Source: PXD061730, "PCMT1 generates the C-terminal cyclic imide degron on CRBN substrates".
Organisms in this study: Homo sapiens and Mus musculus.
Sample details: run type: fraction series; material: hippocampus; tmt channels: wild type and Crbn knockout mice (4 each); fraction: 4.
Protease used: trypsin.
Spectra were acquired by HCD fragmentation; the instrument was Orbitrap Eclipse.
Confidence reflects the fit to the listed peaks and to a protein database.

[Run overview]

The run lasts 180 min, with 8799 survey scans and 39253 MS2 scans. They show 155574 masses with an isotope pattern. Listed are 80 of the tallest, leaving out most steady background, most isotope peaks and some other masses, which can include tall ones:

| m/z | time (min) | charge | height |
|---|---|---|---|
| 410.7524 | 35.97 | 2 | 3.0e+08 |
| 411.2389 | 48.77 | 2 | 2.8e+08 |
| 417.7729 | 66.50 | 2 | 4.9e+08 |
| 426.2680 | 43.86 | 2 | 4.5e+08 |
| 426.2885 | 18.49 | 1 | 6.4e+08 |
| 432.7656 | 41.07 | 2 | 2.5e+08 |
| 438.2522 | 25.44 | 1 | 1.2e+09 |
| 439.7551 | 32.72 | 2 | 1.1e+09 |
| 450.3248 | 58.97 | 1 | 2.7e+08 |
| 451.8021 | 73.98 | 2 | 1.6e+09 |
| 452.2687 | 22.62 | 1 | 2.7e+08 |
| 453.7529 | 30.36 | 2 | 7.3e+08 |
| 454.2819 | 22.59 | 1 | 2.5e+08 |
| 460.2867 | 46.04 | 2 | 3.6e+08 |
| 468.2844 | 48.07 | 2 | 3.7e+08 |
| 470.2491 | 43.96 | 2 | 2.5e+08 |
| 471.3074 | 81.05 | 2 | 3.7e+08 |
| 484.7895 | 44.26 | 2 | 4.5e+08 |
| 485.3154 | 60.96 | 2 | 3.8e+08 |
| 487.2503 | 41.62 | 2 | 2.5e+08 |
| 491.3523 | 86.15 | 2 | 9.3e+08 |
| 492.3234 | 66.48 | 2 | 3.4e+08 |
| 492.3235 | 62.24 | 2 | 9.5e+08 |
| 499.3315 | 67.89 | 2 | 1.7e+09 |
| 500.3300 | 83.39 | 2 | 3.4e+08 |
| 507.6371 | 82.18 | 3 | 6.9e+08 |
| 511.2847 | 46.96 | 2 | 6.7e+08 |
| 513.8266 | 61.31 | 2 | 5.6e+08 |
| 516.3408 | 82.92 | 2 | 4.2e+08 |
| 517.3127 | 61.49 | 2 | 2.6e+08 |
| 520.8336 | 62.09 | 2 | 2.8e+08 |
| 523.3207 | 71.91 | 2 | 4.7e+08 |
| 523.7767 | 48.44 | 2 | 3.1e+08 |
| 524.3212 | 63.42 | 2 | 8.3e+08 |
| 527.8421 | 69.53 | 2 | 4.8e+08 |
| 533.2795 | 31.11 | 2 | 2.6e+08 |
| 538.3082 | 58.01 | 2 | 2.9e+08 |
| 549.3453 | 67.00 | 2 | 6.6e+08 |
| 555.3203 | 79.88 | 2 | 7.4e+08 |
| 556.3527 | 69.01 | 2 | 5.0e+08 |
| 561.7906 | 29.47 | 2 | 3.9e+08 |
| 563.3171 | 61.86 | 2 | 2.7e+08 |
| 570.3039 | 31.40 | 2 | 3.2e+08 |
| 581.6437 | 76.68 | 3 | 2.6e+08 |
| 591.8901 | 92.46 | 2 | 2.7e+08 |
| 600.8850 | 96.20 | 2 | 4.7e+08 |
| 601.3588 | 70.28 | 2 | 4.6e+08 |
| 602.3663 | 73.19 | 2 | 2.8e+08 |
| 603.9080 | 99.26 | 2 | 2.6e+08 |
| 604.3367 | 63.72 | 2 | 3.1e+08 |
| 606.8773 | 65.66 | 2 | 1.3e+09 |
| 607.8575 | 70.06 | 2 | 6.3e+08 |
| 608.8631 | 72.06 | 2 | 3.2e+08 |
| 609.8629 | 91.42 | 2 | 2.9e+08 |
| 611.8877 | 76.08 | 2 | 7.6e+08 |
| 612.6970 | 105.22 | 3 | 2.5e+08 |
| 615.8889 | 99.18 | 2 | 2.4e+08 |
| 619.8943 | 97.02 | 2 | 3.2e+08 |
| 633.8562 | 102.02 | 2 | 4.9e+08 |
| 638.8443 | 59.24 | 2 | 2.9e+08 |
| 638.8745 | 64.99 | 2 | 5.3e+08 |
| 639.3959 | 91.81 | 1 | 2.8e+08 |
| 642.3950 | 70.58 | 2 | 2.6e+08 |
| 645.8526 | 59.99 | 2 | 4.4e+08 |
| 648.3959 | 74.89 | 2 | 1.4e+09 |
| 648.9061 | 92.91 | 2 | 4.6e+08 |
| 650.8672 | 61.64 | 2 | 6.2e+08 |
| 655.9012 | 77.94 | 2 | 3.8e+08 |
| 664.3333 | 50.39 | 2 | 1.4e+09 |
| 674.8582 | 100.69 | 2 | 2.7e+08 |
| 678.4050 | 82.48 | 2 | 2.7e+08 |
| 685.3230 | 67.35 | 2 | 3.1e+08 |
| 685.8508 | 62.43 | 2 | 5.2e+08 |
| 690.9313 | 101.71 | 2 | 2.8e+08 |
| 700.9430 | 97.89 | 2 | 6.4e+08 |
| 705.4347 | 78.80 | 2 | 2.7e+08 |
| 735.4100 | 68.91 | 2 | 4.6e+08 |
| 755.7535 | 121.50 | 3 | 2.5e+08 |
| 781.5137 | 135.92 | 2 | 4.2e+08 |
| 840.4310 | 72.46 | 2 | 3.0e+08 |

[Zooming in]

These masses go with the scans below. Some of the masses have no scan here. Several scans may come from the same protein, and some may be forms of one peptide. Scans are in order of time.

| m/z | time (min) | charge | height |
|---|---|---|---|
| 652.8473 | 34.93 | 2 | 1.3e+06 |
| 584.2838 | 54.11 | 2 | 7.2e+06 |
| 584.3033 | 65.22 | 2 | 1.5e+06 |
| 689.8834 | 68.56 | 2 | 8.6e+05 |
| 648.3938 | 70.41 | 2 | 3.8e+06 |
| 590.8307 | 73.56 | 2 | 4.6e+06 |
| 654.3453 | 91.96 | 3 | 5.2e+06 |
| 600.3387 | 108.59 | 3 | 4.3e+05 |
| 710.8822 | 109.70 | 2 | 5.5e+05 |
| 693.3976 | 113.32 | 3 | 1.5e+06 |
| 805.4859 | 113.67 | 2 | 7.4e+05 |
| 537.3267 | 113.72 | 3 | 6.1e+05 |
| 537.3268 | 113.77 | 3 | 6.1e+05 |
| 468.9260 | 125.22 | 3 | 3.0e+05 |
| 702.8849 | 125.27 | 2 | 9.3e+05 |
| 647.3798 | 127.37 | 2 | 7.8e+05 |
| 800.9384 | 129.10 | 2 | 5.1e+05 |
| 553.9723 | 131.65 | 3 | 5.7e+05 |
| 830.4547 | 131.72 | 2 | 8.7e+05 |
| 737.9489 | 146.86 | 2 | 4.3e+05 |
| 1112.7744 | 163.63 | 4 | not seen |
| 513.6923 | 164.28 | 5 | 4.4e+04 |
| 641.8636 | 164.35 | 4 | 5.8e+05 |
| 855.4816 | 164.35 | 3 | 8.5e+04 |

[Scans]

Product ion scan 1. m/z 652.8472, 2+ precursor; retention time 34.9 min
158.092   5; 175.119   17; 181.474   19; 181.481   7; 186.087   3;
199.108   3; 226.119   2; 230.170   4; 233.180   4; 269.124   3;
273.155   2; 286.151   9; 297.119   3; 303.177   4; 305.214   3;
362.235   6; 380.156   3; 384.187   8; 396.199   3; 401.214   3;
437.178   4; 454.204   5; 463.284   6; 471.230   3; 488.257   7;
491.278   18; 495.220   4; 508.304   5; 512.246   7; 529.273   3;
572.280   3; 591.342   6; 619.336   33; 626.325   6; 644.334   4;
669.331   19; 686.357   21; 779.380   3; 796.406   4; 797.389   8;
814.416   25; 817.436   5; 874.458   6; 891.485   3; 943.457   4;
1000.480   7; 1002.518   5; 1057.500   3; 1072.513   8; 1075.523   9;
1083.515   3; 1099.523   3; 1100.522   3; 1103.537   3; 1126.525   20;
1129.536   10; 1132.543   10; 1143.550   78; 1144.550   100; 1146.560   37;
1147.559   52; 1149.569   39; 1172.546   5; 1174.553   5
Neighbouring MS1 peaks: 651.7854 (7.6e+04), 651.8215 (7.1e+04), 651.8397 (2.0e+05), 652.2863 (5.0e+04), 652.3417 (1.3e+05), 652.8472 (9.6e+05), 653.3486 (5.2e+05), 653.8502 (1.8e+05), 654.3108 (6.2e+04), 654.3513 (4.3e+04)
Annotated peaks: y1+ +R 175.119 | y2+ +Q 303.177 | y4+ +GQ 488.257 | y6+ +PT 686.357 | y7+ +Q 814.416 | y8+ +E 943.457 | b1+ +(tmtpro)-G 362.235 | b2+ +E 491.278 | b3+ +Q 619.336 | b5+ +PT 817.436 | b6+ +G 874.458 | b7+ +Q 1002.518 | y1-NH3+ 158.092 | y2-NH3+ 286.151 | y4-NH3+ 471.230 | y5-NH3+ 572.280 | y6-NH3+ 669.331 | y7-H2O+ 796.406 | y7-NH3+ 797.389 | a2+ 463.284 | a3+ 591.342 | p-NH3++ 644.334 | int. QPTG 384.187 | int. PTGQQ 512.246 | intact tag 305.214
Peptide: (tmtpro)-GEQPTGQQR [near certain]

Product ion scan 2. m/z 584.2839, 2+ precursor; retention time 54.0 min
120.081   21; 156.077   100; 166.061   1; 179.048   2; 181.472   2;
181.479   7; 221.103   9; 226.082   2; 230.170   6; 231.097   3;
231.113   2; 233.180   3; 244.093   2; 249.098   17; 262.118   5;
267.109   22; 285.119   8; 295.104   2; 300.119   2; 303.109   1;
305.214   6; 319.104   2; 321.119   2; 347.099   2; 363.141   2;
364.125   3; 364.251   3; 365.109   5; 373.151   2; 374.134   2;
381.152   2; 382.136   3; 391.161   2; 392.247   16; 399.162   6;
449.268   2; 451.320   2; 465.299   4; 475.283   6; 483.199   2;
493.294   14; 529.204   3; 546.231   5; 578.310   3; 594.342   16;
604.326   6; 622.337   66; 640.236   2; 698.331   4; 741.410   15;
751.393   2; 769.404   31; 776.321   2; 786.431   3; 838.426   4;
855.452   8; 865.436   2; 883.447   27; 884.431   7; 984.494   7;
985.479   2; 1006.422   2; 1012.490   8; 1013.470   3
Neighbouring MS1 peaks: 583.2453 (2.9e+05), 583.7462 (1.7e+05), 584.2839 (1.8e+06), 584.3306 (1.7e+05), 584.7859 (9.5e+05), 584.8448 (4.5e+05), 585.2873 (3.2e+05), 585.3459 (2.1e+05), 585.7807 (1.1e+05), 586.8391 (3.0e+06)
Annotated peaks: y1+ +H 156.077 | y2+ +E 285.119 | y3+ +N 399.162 | y4+ +F 546.231 | y6+ +TE 776.321 | b1+ +(tmtpro)-S 392.247 | b2+ +T 493.294 | b3+ +E 622.337 | b4+ +F 769.404 | b5+ +N 883.447 | b6+ +E 1012.490 | y2-H2O+ 267.109 | y3-H2O+ 381.152 | y3-NH3+ 382.136 | y4-NH3+ 529.204 | b2-H2O+ 475.283 | b3-H2O+ 604.326 | b4-H2O+ 751.393 | b5-H2O+ 865.436 | a1+ 364.251 | a2+ 465.299 | a3+ 594.342 | a4+ 741.410 | a5+ 855.452 | a6+ 984.494 | int. NE-H2O 226.082 | int. TE 231.097 | int. NE 244.093 | int. FN 262.118 | int. EFN-H2O 373.151 | int. EFN 391.161 | imm(F) 120.081 | intact tag 305.214
Peptide: (tmtpro)-STEFNEH [near certain]

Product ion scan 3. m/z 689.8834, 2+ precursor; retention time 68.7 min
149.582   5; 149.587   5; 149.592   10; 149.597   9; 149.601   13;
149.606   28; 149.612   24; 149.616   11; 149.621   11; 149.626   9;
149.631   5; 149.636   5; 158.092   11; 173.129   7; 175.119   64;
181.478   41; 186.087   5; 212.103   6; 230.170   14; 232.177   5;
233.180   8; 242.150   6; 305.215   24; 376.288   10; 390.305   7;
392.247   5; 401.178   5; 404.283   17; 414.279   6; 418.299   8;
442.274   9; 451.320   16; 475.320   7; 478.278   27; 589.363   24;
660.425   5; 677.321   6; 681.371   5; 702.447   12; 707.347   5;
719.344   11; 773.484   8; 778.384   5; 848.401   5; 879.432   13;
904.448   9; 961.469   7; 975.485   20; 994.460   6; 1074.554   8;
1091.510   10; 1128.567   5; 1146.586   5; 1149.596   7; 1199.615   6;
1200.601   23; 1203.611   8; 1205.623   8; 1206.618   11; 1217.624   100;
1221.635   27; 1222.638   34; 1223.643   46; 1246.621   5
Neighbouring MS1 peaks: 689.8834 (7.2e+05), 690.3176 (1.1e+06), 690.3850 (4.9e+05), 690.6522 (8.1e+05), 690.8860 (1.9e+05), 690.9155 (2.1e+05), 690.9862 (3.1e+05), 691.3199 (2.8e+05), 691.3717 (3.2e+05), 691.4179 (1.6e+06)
Annotated peaks: y1+ +R 175.119 | y6+ 677.321 | y8+ +NI 904.448 | y9+ +A 975.485 | b1+ +(tmtpro)-V 404.283 | b2+ +A 475.320 | b3+ +N 589.363 | b4+ +I 702.447 | b5+ +A 773.484 | y1-NH3+ 158.092 | y3-NH3+ 401.178 | a1+ 376.288 | p-NH3++ 681.371 | intact tag 305.215
Peptide: (tmtpro)-VANIASTQDR [near certain]

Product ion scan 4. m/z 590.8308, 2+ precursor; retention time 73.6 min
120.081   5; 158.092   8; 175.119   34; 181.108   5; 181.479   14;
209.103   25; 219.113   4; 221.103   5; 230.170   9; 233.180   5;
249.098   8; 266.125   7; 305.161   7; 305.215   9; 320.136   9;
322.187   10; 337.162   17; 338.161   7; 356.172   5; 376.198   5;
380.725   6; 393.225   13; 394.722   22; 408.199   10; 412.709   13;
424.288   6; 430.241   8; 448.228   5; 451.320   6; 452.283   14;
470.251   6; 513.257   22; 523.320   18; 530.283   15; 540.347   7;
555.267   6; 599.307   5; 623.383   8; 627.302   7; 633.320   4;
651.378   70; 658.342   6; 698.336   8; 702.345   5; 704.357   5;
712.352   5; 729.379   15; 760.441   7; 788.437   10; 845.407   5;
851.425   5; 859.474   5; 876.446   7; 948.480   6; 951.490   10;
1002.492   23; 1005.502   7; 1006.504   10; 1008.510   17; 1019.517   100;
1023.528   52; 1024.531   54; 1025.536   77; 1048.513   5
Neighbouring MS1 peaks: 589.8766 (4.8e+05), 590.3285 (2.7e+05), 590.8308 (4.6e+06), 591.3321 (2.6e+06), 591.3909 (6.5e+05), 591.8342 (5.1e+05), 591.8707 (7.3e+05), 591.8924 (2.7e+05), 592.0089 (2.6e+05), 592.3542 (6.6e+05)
Annotated peaks: y1+ +R 175.119 | y2+ +F 322.187 | y3+ +A 393.225 | y4+ +H 530.283 | y5+ +Q 658.342 | y6+ +A 729.379 | b1+ +(tmtpro)-F 452.283 | b2+ +A 523.320 | b3+ +Q 651.378 | b4+ +H 788.437 | b4++ 394.722 | b5+ +A 859.474 | b5++ 430.241 | y1-NH3+ 158.092 | y2-NH3+ 305.161 | y3-NH3+ 376.198 | y4-NH3+ 513.257 | y6-NH3+ 712.352 | a1+ 424.288 | a3+ 623.383 | a4+ 760.441 | int. AQH 337.162 | int. HAF 356.172 | int. AQHA 408.199 | imm(F) 120.081 | intact tag 305.215
Peptide: (tmtpro)-FAQHAFR [near certain]

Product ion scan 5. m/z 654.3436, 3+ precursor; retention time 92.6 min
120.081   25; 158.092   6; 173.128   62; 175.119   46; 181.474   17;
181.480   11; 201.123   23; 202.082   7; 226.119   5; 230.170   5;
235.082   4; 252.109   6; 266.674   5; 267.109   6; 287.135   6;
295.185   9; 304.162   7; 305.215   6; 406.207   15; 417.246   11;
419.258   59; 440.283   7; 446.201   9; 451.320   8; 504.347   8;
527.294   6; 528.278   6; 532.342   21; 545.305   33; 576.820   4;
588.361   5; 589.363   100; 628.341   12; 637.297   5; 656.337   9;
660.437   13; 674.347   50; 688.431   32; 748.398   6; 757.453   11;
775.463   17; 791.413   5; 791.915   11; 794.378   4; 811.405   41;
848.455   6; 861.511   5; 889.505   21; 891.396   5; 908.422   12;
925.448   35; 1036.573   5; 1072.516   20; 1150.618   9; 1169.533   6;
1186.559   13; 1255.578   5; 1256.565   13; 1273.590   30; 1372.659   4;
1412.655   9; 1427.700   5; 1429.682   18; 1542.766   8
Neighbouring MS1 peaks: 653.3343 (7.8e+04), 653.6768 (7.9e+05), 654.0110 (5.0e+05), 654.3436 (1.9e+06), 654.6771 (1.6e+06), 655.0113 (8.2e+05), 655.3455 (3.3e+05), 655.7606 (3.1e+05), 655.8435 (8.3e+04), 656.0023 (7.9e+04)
Annotated peaks: y1+ +R 175.119 | y2+ +E 304.162 | y3+ +L 417.246 | y4+ +Q 545.305 | y5+ +E 674.347 | y6+ +H 811.405 | y6++ 406.207 | y7+ +N 925.448 | y8+ +F 1072.516 | y9+ +N 1186.559 | y10+ +S 1273.590 | y10++ 637.297 | y11+ +V 1372.659 | y12+ +G 1429.682 | y13+ +L 1542.766 | b1+ +(tmtpro)-N 419.258 | b2+ +L 532.342 | b3+ +G 589.363 | b4+ +V 688.431 | b5+ +S 775.463 | b6+ +N 889.505 | b7+ +F 1036.573 | b8+ +N 1150.618 | y1-NH3+ 158.092 | y2-NH3+ 287.135 | y4-H2O+ 527.294 | y4-NH3+ 528.278 | y5-H2O+ 656.337 | y6-NH3+ 794.378 | y7-NH3+ 908.422 | y9-NH3+ 1169.533 | y10-H2O+ 1255.578 | y10-NH3+ 1256.565 | y12-NH3+ 1412.655 | b5-H2O+ 757.453 | a2+ 504.347 | a4+ 660.437 | a6+ 861.511 | int. SN 202.082 | int. NH 252.109 | int. HE 267.109 | imm(F) 120.081 | intact tag 305.215
Peptide: (tmtpro)-NLGVSNFNHEQLER [likely]; alternatively (tmtpro)-NIGVSNFNHEQLER [long shot]
The I/L forms fit the peaks equally well.

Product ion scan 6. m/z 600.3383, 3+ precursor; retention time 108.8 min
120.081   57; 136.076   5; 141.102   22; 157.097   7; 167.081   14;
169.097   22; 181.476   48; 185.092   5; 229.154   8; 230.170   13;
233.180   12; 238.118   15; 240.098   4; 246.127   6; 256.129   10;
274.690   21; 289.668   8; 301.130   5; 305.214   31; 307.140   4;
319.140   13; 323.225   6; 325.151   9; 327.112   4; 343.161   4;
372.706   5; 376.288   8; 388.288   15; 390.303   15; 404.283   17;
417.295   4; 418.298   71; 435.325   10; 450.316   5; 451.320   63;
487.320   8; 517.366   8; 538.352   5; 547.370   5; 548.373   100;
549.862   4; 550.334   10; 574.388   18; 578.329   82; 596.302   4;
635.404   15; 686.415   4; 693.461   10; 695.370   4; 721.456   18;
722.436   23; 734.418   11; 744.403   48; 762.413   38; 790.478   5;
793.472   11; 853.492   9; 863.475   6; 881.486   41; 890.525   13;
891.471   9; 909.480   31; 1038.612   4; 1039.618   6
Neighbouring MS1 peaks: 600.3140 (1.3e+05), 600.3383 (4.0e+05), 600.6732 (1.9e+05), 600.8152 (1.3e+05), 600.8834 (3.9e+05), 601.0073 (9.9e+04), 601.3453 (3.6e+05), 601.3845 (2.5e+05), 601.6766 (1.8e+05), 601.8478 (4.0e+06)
Annotated peaks: y1+ +K(tmtpro) 451.320 | y2+ +P 548.373 | y2++ 274.690 | y3+ +S 635.404 | y4+ +S 722.436 | y5+ +A 793.472 | y6+ +P 890.525 | b1+ +(tmtpro)-L 418.298 | b2+ +C(cam) 578.329 | b4+ +PS 762.413 | b5+ +F 909.480 | b4-H2O+ 744.403 | b5-H2O+ 891.471 | a1+ 390.303 | a2+ 550.334 | a4+ 734.418 | a5+ 881.486 | int. PA-CO 141.102 | int. PS-CO 157.097 | int. PS-H2O 167.081 | int. PA 169.097 | int. PS 185.092 | int. PAS-H2O 238.118 | int. PAS 256.129 | int. PASS 343.161 | imm(F) 120.081 | intact tag 305.214
Peptide: (tmtpro)-LC(cam)PSFPASSPK(tmtpro) [near certain]

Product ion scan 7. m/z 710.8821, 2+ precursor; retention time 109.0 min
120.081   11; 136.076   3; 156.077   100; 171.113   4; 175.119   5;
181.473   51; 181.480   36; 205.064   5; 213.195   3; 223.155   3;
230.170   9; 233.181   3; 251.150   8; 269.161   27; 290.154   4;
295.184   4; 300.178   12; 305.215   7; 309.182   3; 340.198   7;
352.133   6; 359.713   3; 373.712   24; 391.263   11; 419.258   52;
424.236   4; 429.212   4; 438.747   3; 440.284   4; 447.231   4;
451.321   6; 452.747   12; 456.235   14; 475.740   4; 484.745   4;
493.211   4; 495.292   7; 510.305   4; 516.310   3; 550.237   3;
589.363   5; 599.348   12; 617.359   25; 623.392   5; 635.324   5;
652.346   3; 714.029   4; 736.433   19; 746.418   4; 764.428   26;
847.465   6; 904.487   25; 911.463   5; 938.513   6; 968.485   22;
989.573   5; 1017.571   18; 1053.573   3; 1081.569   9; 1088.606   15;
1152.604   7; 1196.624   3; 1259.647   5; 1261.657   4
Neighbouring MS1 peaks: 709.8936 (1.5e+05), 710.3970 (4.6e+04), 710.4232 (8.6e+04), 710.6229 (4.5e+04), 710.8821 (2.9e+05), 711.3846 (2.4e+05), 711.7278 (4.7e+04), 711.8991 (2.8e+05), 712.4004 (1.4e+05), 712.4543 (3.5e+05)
Annotated peaks: y1+ +H 156.077 | y2+ +L 269.161 | y3+ +A 340.198 | y5+ +GL 510.305 | b1+ +(tmtpro)-N 419.258 | b2+ +P 516.310 | b3+ +T 617.359 | b4+ +F 764.428 | b5+ +M(ox) 911.463 | b6+ +G 968.485 | b7+ +L 1081.569 | b8+ +A 1152.604 | y2-H2O+ 251.150 | y9-CH4SO+ 938.513 | b3-H2O+ 599.348 | b4-H2O+ 746.418 | b5-CH4SO+ 847.465 | b6-CH4SO+ 904.487 | b7-CH4SO+ 1017.571 | b8-CH4SO+ 1088.606 | a1+ 391.263 | a3+ 589.363 | a4+ 736.433 | a7+ 1053.573 | int. GL 171.113 | int. M(ox)G 205.064 | int. FM(ox)G 352.133 | int. PTFM(ox) 493.211 | int. PTFM(ox)G 550.237 | imm(F) 120.081 | intact tag 305.215
Peptide: (tmtpro)-NPTFM(ox)GLALH [near certain]

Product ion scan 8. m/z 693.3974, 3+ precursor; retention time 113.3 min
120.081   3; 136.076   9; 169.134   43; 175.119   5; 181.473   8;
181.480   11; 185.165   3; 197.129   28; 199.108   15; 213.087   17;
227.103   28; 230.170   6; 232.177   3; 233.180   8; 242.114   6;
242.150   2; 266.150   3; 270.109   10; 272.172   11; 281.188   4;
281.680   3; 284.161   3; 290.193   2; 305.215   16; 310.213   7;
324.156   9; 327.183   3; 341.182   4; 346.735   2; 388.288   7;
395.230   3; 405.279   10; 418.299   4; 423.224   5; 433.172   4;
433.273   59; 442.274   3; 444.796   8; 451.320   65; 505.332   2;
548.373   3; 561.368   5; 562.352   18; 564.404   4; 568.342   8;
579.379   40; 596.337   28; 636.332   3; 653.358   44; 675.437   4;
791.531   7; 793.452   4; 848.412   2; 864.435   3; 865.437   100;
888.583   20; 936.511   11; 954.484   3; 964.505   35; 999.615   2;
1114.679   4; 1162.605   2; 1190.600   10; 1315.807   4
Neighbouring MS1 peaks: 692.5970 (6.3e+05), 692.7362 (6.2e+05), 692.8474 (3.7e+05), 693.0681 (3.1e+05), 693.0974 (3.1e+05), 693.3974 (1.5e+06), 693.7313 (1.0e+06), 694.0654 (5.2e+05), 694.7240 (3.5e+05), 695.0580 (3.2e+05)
Annotated peaks: y1+ +K(tmtpro) 451.320 | y2+ +Q 579.379 | y2++ 290.193 | y3++ +L 346.735 | y4+ +V 791.531 | y5+ +P 888.583 | y5++ 444.796 | y7+ +PE 1114.679 | b1+ +(tmtpro)-Q 433.273 | b2+ +Y 596.337 | b3+ +G 653.358 | b5+ +PD 865.437 | b6+ +V 964.505 | b8+ +PE 1190.600 | y2-H2O+ 561.368 | y2-NH3+ 562.352 | y2-NH3++ 281.680 | y3-NH3+ 675.437 | y6-H2O+ 999.615 | b3-NH3+ 636.332 | b5-NH3+ 848.412 | a1+ 405.279 | a2+ 568.342 | a6+ 936.511 | a8+ 1162.605 | int. VP-CO 169.134 | int. VP 197.129 | int. PE-CO 199.108 | int. PD 213.087 | int. PE 227.103 | int. LQ 242.150 | int. GPD 270.109 | int. PVL 310.213 | int. PEP 324.156 | int. VPEP 423.224 | int. YGPD 433.172 | imm(Y) 136.076 | intact tag 305.215
Peptide: (tmtpro)-QYGPDVPEPVLQK(tmtpro) [near certain]

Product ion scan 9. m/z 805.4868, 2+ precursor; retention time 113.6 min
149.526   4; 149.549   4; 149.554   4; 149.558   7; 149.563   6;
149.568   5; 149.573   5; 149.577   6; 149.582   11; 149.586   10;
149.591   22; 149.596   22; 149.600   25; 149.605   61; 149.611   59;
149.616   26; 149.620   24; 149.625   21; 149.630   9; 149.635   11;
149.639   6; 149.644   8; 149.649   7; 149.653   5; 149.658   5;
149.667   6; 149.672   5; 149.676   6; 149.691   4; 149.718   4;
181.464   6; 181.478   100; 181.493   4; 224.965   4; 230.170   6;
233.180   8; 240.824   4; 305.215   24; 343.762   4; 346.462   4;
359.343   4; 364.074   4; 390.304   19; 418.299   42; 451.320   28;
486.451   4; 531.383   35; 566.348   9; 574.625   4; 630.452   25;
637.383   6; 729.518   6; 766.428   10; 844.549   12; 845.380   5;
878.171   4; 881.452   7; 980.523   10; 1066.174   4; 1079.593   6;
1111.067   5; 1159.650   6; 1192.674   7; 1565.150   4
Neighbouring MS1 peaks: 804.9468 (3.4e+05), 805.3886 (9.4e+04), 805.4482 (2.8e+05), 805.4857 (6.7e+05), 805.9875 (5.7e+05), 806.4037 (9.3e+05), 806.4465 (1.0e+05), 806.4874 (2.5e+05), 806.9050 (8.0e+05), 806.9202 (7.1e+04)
Annotated peaks: y1+ +K(tmtpro) 451.320 | y2+ +D 566.348 | y3+ +A 637.383 | y4+ +E 766.428 | y5+ +D 881.452 | y6+ +V 980.523 | y7+ +V 1079.593 | y8+ +L 1192.674 | b1+ +(tmtpro)-I 418.299 | b2+ +L 531.383 | b3+ +V 630.452 | b4+ +V 729.518 | b5+ +D 844.549 | b8+ +EAD 1159.650 | a1+ 390.304 | intact tag 305.215
Peptide: (tmtpro)-ILVVDEADK(tmtpro) [near certain]

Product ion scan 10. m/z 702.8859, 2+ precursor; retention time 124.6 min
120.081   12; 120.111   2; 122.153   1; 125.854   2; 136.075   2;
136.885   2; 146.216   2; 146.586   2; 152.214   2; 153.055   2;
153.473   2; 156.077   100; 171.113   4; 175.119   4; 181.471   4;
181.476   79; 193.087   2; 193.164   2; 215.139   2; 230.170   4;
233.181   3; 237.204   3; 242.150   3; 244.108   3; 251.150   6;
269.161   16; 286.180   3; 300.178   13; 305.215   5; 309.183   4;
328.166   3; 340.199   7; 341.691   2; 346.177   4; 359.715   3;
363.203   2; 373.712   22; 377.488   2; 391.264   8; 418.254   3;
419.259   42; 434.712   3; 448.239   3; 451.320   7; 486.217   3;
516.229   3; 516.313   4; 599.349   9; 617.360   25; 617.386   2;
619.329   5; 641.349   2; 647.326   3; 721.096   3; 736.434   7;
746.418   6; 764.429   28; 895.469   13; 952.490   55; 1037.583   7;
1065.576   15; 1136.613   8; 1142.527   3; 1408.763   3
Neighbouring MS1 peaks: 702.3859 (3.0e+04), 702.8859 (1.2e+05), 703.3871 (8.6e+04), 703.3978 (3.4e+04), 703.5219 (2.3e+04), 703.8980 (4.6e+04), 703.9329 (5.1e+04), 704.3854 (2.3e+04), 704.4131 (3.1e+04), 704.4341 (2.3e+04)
Compared with scan 7, the neutral mass is about 15.99 Da lighter. The peaks in common include scan 7's b1+, b2+, b3+, b4+, y1+, y2+ and y3+. Moved by the same mass: scan 7's b5+ to 895.469, b6+ to 952.490, b7+ to 1065.576, b8+ to 1136.613.
Annotated peaks: y1+ +H 156.077 | y2+ +L 269.161 | y3+ +A 340.199 | y6+ +MGL 641.349 | b1+ +(tmtpro)-N 419.259 | b2+ +P 516.313 | b3+ +T 617.360 | b4+ +F 764.429 | b5+ +M 895.469 | b6+ +G 952.490 | b7+ +L 1065.576 | b8+ +A 1136.613 | y2-H2O+ 251.150 | b3-H2O+ 599.349 | b4-H2O+ 746.418 | a1+ 391.264 | a4+ 736.434 | a7+ 1037.583 | int. GL 171.113 | int. GLA 242.150 | int. PTF-H2O 328.166 | int. PTF 346.177 | int. PTFMGL 647.326 | imm(F) 120.081 | intact tag 305.215
Peptide: (tmtpro)-NPTFMGLALH [near certain]

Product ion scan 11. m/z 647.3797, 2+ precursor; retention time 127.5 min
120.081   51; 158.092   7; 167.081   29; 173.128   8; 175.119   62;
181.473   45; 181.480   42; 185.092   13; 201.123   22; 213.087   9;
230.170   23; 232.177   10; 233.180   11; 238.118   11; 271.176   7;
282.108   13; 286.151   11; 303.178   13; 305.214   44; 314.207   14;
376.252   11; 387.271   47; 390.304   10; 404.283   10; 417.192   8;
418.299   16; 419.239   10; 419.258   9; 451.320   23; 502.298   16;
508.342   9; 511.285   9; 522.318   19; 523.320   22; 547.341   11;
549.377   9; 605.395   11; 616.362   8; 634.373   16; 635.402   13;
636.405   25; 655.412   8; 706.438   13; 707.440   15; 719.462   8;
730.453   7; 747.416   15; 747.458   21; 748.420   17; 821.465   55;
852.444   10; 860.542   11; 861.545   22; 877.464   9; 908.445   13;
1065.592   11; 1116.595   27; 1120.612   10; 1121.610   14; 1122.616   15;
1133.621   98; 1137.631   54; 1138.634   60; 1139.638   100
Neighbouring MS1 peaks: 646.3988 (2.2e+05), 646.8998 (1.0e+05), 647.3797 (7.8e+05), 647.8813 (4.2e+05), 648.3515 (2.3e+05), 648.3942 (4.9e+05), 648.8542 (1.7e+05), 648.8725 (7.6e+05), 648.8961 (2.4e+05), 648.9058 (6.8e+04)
Annotated peaks: y1+ +R 175.119 | y2+ +Q 303.178 | y6+ 747.416 | b1+ +(tmtpro)-L 418.299 | b2+ +E 547.341 | b3+ +S 634.373 | b4+ +L 747.458 | b5+ +L 860.542 | y1-NH3+ 158.092 | y2-NH3+ 286.151 | y3-NH3+ 417.192 | b3-H2O+ 616.362 | a1+ 390.304 | a4+ 719.462 | intact tag 305.214
Peptide: (tmtpro)-LESLLMQR [near certain]

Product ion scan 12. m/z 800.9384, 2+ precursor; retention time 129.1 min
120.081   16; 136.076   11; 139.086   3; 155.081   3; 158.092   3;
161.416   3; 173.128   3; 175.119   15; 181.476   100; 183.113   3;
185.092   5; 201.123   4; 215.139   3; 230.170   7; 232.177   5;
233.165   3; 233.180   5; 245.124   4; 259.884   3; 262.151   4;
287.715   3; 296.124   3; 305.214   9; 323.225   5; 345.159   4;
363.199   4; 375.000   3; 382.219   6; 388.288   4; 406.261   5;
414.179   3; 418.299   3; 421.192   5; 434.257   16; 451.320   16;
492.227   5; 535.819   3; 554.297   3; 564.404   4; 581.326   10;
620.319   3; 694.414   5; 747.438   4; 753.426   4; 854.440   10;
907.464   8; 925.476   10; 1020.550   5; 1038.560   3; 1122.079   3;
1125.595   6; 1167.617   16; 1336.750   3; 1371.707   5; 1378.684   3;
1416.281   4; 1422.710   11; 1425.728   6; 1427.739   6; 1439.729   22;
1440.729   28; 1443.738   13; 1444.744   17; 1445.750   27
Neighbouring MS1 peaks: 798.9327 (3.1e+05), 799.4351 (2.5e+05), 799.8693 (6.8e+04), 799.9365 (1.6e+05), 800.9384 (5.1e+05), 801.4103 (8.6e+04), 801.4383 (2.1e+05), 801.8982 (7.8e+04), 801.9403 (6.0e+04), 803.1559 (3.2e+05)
Annotated peaks: y1+ +R 175.119 | y2+ +S 262.151 | y3+ +T 363.199 | y7+ 747.438 | y8+ +C(cam) 907.464 | y9+ +I 1020.550 | y10+ +F 1167.617 | b1+ +(tmtpro)-E 434.257 | b2+ +F 581.326 | b3+ +I 694.414 | b4+ +C(cam) 854.440 | b5+ +A 925.476 | b6+ +L 1038.560 | b7+ +S 1125.595 | y1-NH3+ 158.092 | y2-NH3+ 245.124 | a1+ 406.261 | int. IC(cam)A 345.159 | int. FIC(cam) 421.192 | int. FIC(cam)A 492.227 | imm(F) 120.081 | intact tag 305.214
Peptide: (tmtpro)-EFIC(cam)ALSITSR [near certain]

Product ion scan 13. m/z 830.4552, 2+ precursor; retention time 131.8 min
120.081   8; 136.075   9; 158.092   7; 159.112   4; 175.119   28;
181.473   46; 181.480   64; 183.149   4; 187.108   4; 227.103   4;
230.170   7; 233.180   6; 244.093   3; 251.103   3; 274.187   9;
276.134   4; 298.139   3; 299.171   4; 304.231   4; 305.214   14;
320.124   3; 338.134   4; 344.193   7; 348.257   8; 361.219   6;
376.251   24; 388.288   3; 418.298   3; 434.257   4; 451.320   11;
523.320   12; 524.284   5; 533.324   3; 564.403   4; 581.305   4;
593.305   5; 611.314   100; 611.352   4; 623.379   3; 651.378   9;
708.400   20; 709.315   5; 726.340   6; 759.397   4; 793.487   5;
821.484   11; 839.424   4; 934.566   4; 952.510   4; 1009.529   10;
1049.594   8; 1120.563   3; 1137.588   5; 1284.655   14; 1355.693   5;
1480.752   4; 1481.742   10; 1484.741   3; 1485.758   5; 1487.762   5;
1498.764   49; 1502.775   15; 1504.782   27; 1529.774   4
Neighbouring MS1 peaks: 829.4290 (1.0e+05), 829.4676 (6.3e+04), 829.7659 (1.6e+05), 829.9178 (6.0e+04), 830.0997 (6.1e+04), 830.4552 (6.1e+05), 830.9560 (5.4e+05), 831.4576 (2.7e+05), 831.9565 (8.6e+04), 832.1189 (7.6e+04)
Annotated peaks: y1+ +R 175.119 | y2+ +V 274.187 | y3+ +S 361.219 | y4+ +Y 524.284 | y5+ +S 611.314 | y6+ +D 726.340 | y7+ +L 839.424 | y8+ +L 952.510 | y9+ +G 1009.529 | y10+ +Q 1137.588 | y11+ +F 1284.655 | b1+ +(tmtpro)-A 376.251 | b2+ +F 523.320 | b3+ +Q 651.378 | b4+ +G 708.400 | b5+ +L 821.484 | b6+ +L 934.566 | b7+ +D 1049.594 | y1-NH3+ 158.092 | y3-NH3+ 344.193 | y5-H2O+ 593.305 | y6-NH3+ 709.315 | y10-NH3+ 1120.563 | a1+ 348.257 | a3+ 623.379 | a5+ 793.487 | int. SV-CO 159.112 | int. SV 187.108 | int. SY 251.103 | int. FQ 276.134 | int. QGL 299.171 | int. SYS-H2O 320.124 | int. SYS 338.134 | imm(F) 120.081 | imm(Y) 136.075 | intact tag 305.214
Peptide: (tmtpro)-AFQGLLDSYSVR [near certain]

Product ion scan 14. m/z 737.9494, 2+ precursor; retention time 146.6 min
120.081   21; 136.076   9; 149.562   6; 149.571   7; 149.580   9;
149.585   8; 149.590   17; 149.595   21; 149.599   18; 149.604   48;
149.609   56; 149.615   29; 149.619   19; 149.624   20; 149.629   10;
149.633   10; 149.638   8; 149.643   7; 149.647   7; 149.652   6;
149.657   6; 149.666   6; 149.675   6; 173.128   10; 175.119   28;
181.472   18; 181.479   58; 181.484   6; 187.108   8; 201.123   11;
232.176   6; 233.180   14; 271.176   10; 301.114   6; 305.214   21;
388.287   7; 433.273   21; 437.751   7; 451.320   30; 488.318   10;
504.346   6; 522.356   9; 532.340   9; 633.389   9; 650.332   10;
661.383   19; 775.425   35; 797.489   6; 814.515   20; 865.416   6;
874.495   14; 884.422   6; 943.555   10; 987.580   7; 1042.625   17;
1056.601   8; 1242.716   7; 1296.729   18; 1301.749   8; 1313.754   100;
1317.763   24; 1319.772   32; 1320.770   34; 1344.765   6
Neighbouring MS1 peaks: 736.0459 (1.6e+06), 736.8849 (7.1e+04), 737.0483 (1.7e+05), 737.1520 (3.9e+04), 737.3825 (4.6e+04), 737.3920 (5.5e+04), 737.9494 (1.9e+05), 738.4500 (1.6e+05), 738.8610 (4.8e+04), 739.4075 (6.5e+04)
Annotated peaks: y1+ +R 175.119 | y4+ +SLL 488.318 | y7+ +NVL 814.515 | y8+ +E 943.555 | y9+ +V 1042.625 | b1+ +(tmtpro)-Q 433.273 | b2+ +V 532.340 | b3+ +E 661.383 | b4+ +N 775.425 | b5+ +V 874.495 | b6+ +L 987.580 | y2-NH3+ 271.176 | y7-NH3+ 797.489 | b7-H2O+ 1056.601 | a2+ 504.346 | a3+ 633.389 | intact tag 305.214
Peptide: (tmtpro)-QVENVLSLLR [near certain]

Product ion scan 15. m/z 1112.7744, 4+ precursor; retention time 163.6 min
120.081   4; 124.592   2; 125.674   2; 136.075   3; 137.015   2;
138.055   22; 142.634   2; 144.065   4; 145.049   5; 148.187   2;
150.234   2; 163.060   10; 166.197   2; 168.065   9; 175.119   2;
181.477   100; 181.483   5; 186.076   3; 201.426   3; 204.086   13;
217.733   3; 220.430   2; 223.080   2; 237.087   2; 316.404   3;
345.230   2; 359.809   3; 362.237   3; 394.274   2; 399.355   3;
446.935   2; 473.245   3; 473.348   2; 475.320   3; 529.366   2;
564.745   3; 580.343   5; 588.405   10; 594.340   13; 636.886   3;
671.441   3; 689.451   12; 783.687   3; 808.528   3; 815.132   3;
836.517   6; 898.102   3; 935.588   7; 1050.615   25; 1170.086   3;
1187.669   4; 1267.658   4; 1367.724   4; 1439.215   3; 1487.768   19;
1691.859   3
Annotated peaks: nothing assigned
Peptide: unassigned

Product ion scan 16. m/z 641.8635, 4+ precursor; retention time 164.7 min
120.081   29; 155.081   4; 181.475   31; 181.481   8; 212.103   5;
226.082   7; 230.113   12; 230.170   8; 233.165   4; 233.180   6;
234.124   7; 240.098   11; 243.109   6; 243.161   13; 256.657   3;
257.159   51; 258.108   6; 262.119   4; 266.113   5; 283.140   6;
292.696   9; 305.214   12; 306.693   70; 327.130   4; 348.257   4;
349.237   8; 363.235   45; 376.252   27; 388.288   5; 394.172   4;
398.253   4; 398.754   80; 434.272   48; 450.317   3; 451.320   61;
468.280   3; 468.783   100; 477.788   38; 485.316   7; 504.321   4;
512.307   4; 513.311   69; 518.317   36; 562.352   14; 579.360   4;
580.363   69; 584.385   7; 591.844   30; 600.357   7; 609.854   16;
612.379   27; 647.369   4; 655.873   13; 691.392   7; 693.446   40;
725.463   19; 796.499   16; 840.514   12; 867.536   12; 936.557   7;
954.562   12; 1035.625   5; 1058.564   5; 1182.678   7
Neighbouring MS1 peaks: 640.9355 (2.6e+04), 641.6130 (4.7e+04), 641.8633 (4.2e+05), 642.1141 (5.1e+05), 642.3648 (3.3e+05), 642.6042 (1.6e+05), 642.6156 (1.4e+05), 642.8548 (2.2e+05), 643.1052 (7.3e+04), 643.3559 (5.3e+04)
Annotated peaks: y1+ +K(tmtpro) 451.320 | y2+ +E 580.363 | y3+ +L 693.446 | y4+ +F 840.514 | b1+ +(tmtpro)-A 376.252 | b2+ +H 513.311 | b2++ 257.159 | b3+ +V 612.379 | b3++ 306.693 | b4+ +L 725.463 | b4++ 363.235 | b5+ +A 796.499 | b5++ 398.754 | b6+ +A 867.536 | b6++ 434.272 | b7+ +S 954.562 | b7++ 477.788 | b9+ +VE 1182.678 | b9++ 591.844 | b10++ +Q 655.873 | b11++ +A 691.392 | y2-H2O+ 562.352 | b7-H2O+ 936.557 | b7-H2O++ 468.783 | b8-H2O+ 1035.625 | b8-H2O++ 518.317 | a1+ 348.257 | a2+ 485.316 | a3+ 584.385 | int. TQ-H2O 212.103 | int. TQ 230.113 | int. NF-CO 234.124 | int. EQ-H2O 240.098 | int. QN 243.109 | int. EQ 258.108 | int. NF 262.119 | imm(F) 120.081 | intact tag 305.214
Peptide: (tmtpro)-AHVLAASVEQATQNFLEK(tmtpro) [very likely]

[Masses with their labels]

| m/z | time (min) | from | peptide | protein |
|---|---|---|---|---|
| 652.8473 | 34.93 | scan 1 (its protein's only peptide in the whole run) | (tmtpro)-GEQPTGQQR | PRCC (rests on one peptide) |
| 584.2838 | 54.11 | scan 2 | (tmtpro)-STEFNEH | Vsnl1 |
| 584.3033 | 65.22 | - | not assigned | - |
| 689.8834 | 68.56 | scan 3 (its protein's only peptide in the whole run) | (tmtpro)-VANIASTQDR | Lrrc49 (rests on one peptide) |
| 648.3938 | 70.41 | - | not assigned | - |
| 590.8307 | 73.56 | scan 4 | (tmtpro)-FAQHAFR | Vsnl1 (or a close relative) |
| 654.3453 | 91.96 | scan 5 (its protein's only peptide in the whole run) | (tmtpro)-NLGVSNFNHEQLER (I or L uncertain) | Akr1e2 (rests on one peptide) |
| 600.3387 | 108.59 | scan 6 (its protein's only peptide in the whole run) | (tmtpro)-LC(cam)PSFPASSPK(tmtpro) | Irs2 (rests on one peptide) |
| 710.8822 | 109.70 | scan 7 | (tmtpro)-NPTFM(ox)GLALH | Ap2a2 |
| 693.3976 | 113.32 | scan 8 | (tmtpro)-QYGPDVPEPVLQK(tmtpro) | Vwa8 |
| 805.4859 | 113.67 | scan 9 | (tmtpro)-ILVVDEADK(tmtpro) | Vwa8 |
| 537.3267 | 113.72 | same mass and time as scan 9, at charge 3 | (tmtpro)-ILVVDEADK(tmtpro) | Vwa8 |
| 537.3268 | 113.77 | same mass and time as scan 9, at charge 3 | (tmtpro)-ILVVDEADK(tmtpro) | Vwa8 |
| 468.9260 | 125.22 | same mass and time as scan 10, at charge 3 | (tmtpro)-NPTFMGLALH | Ap2a2 |
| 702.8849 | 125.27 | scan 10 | (tmtpro)-NPTFMGLALH | Ap2a2 |
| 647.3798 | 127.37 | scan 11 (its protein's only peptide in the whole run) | (tmtpro)-LESLLMQR | Ripor1 (rests on one peptide) |
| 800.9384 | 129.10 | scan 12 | (tmtpro)-EFIC(cam)ALSITSR | Vsnl1 |
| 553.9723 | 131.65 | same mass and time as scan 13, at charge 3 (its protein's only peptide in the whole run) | (tmtpro)-AFQGLLDSYSVR | Naprt (rests on one peptide) |
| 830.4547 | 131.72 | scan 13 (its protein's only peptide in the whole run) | (tmtpro)-AFQGLLDSYSVR | Naprt (rests on one peptide) |
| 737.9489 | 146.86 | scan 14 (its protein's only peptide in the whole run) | (tmtpro)-QVENVLSLLR | Antkmt (rests on one peptide) |
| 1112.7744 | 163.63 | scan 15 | not assigned | - |
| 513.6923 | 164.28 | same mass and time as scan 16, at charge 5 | (tmtpro)-AHVLAASVEQATQNFLEK(tmtpro) | Ctnna2 |
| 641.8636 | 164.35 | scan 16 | (tmtpro)-AHVLAASVEQATQNFLEK(tmtpro) | Ctnna2 |
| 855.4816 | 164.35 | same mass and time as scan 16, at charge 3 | (tmtpro)-AHVLAASVEQATQNFLEK(tmtpro) | Ctnna2 |

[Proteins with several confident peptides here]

- Scans 2, 4 and 12: 3 peptides of Visinin-like protein 1 (Vsnl1, P62761). These scans cover residues 19-25, 64-70 and 84-94 of its 191 residues. 1 of the peptides could also come from a close relative.
- Scans 8 and 9: 2 peptides of von Willebrand factor A domain-containing protein 8 (Vwa8, Q8CC88). These scans cover residues 842-850 and 941-953 of its 1905 residues.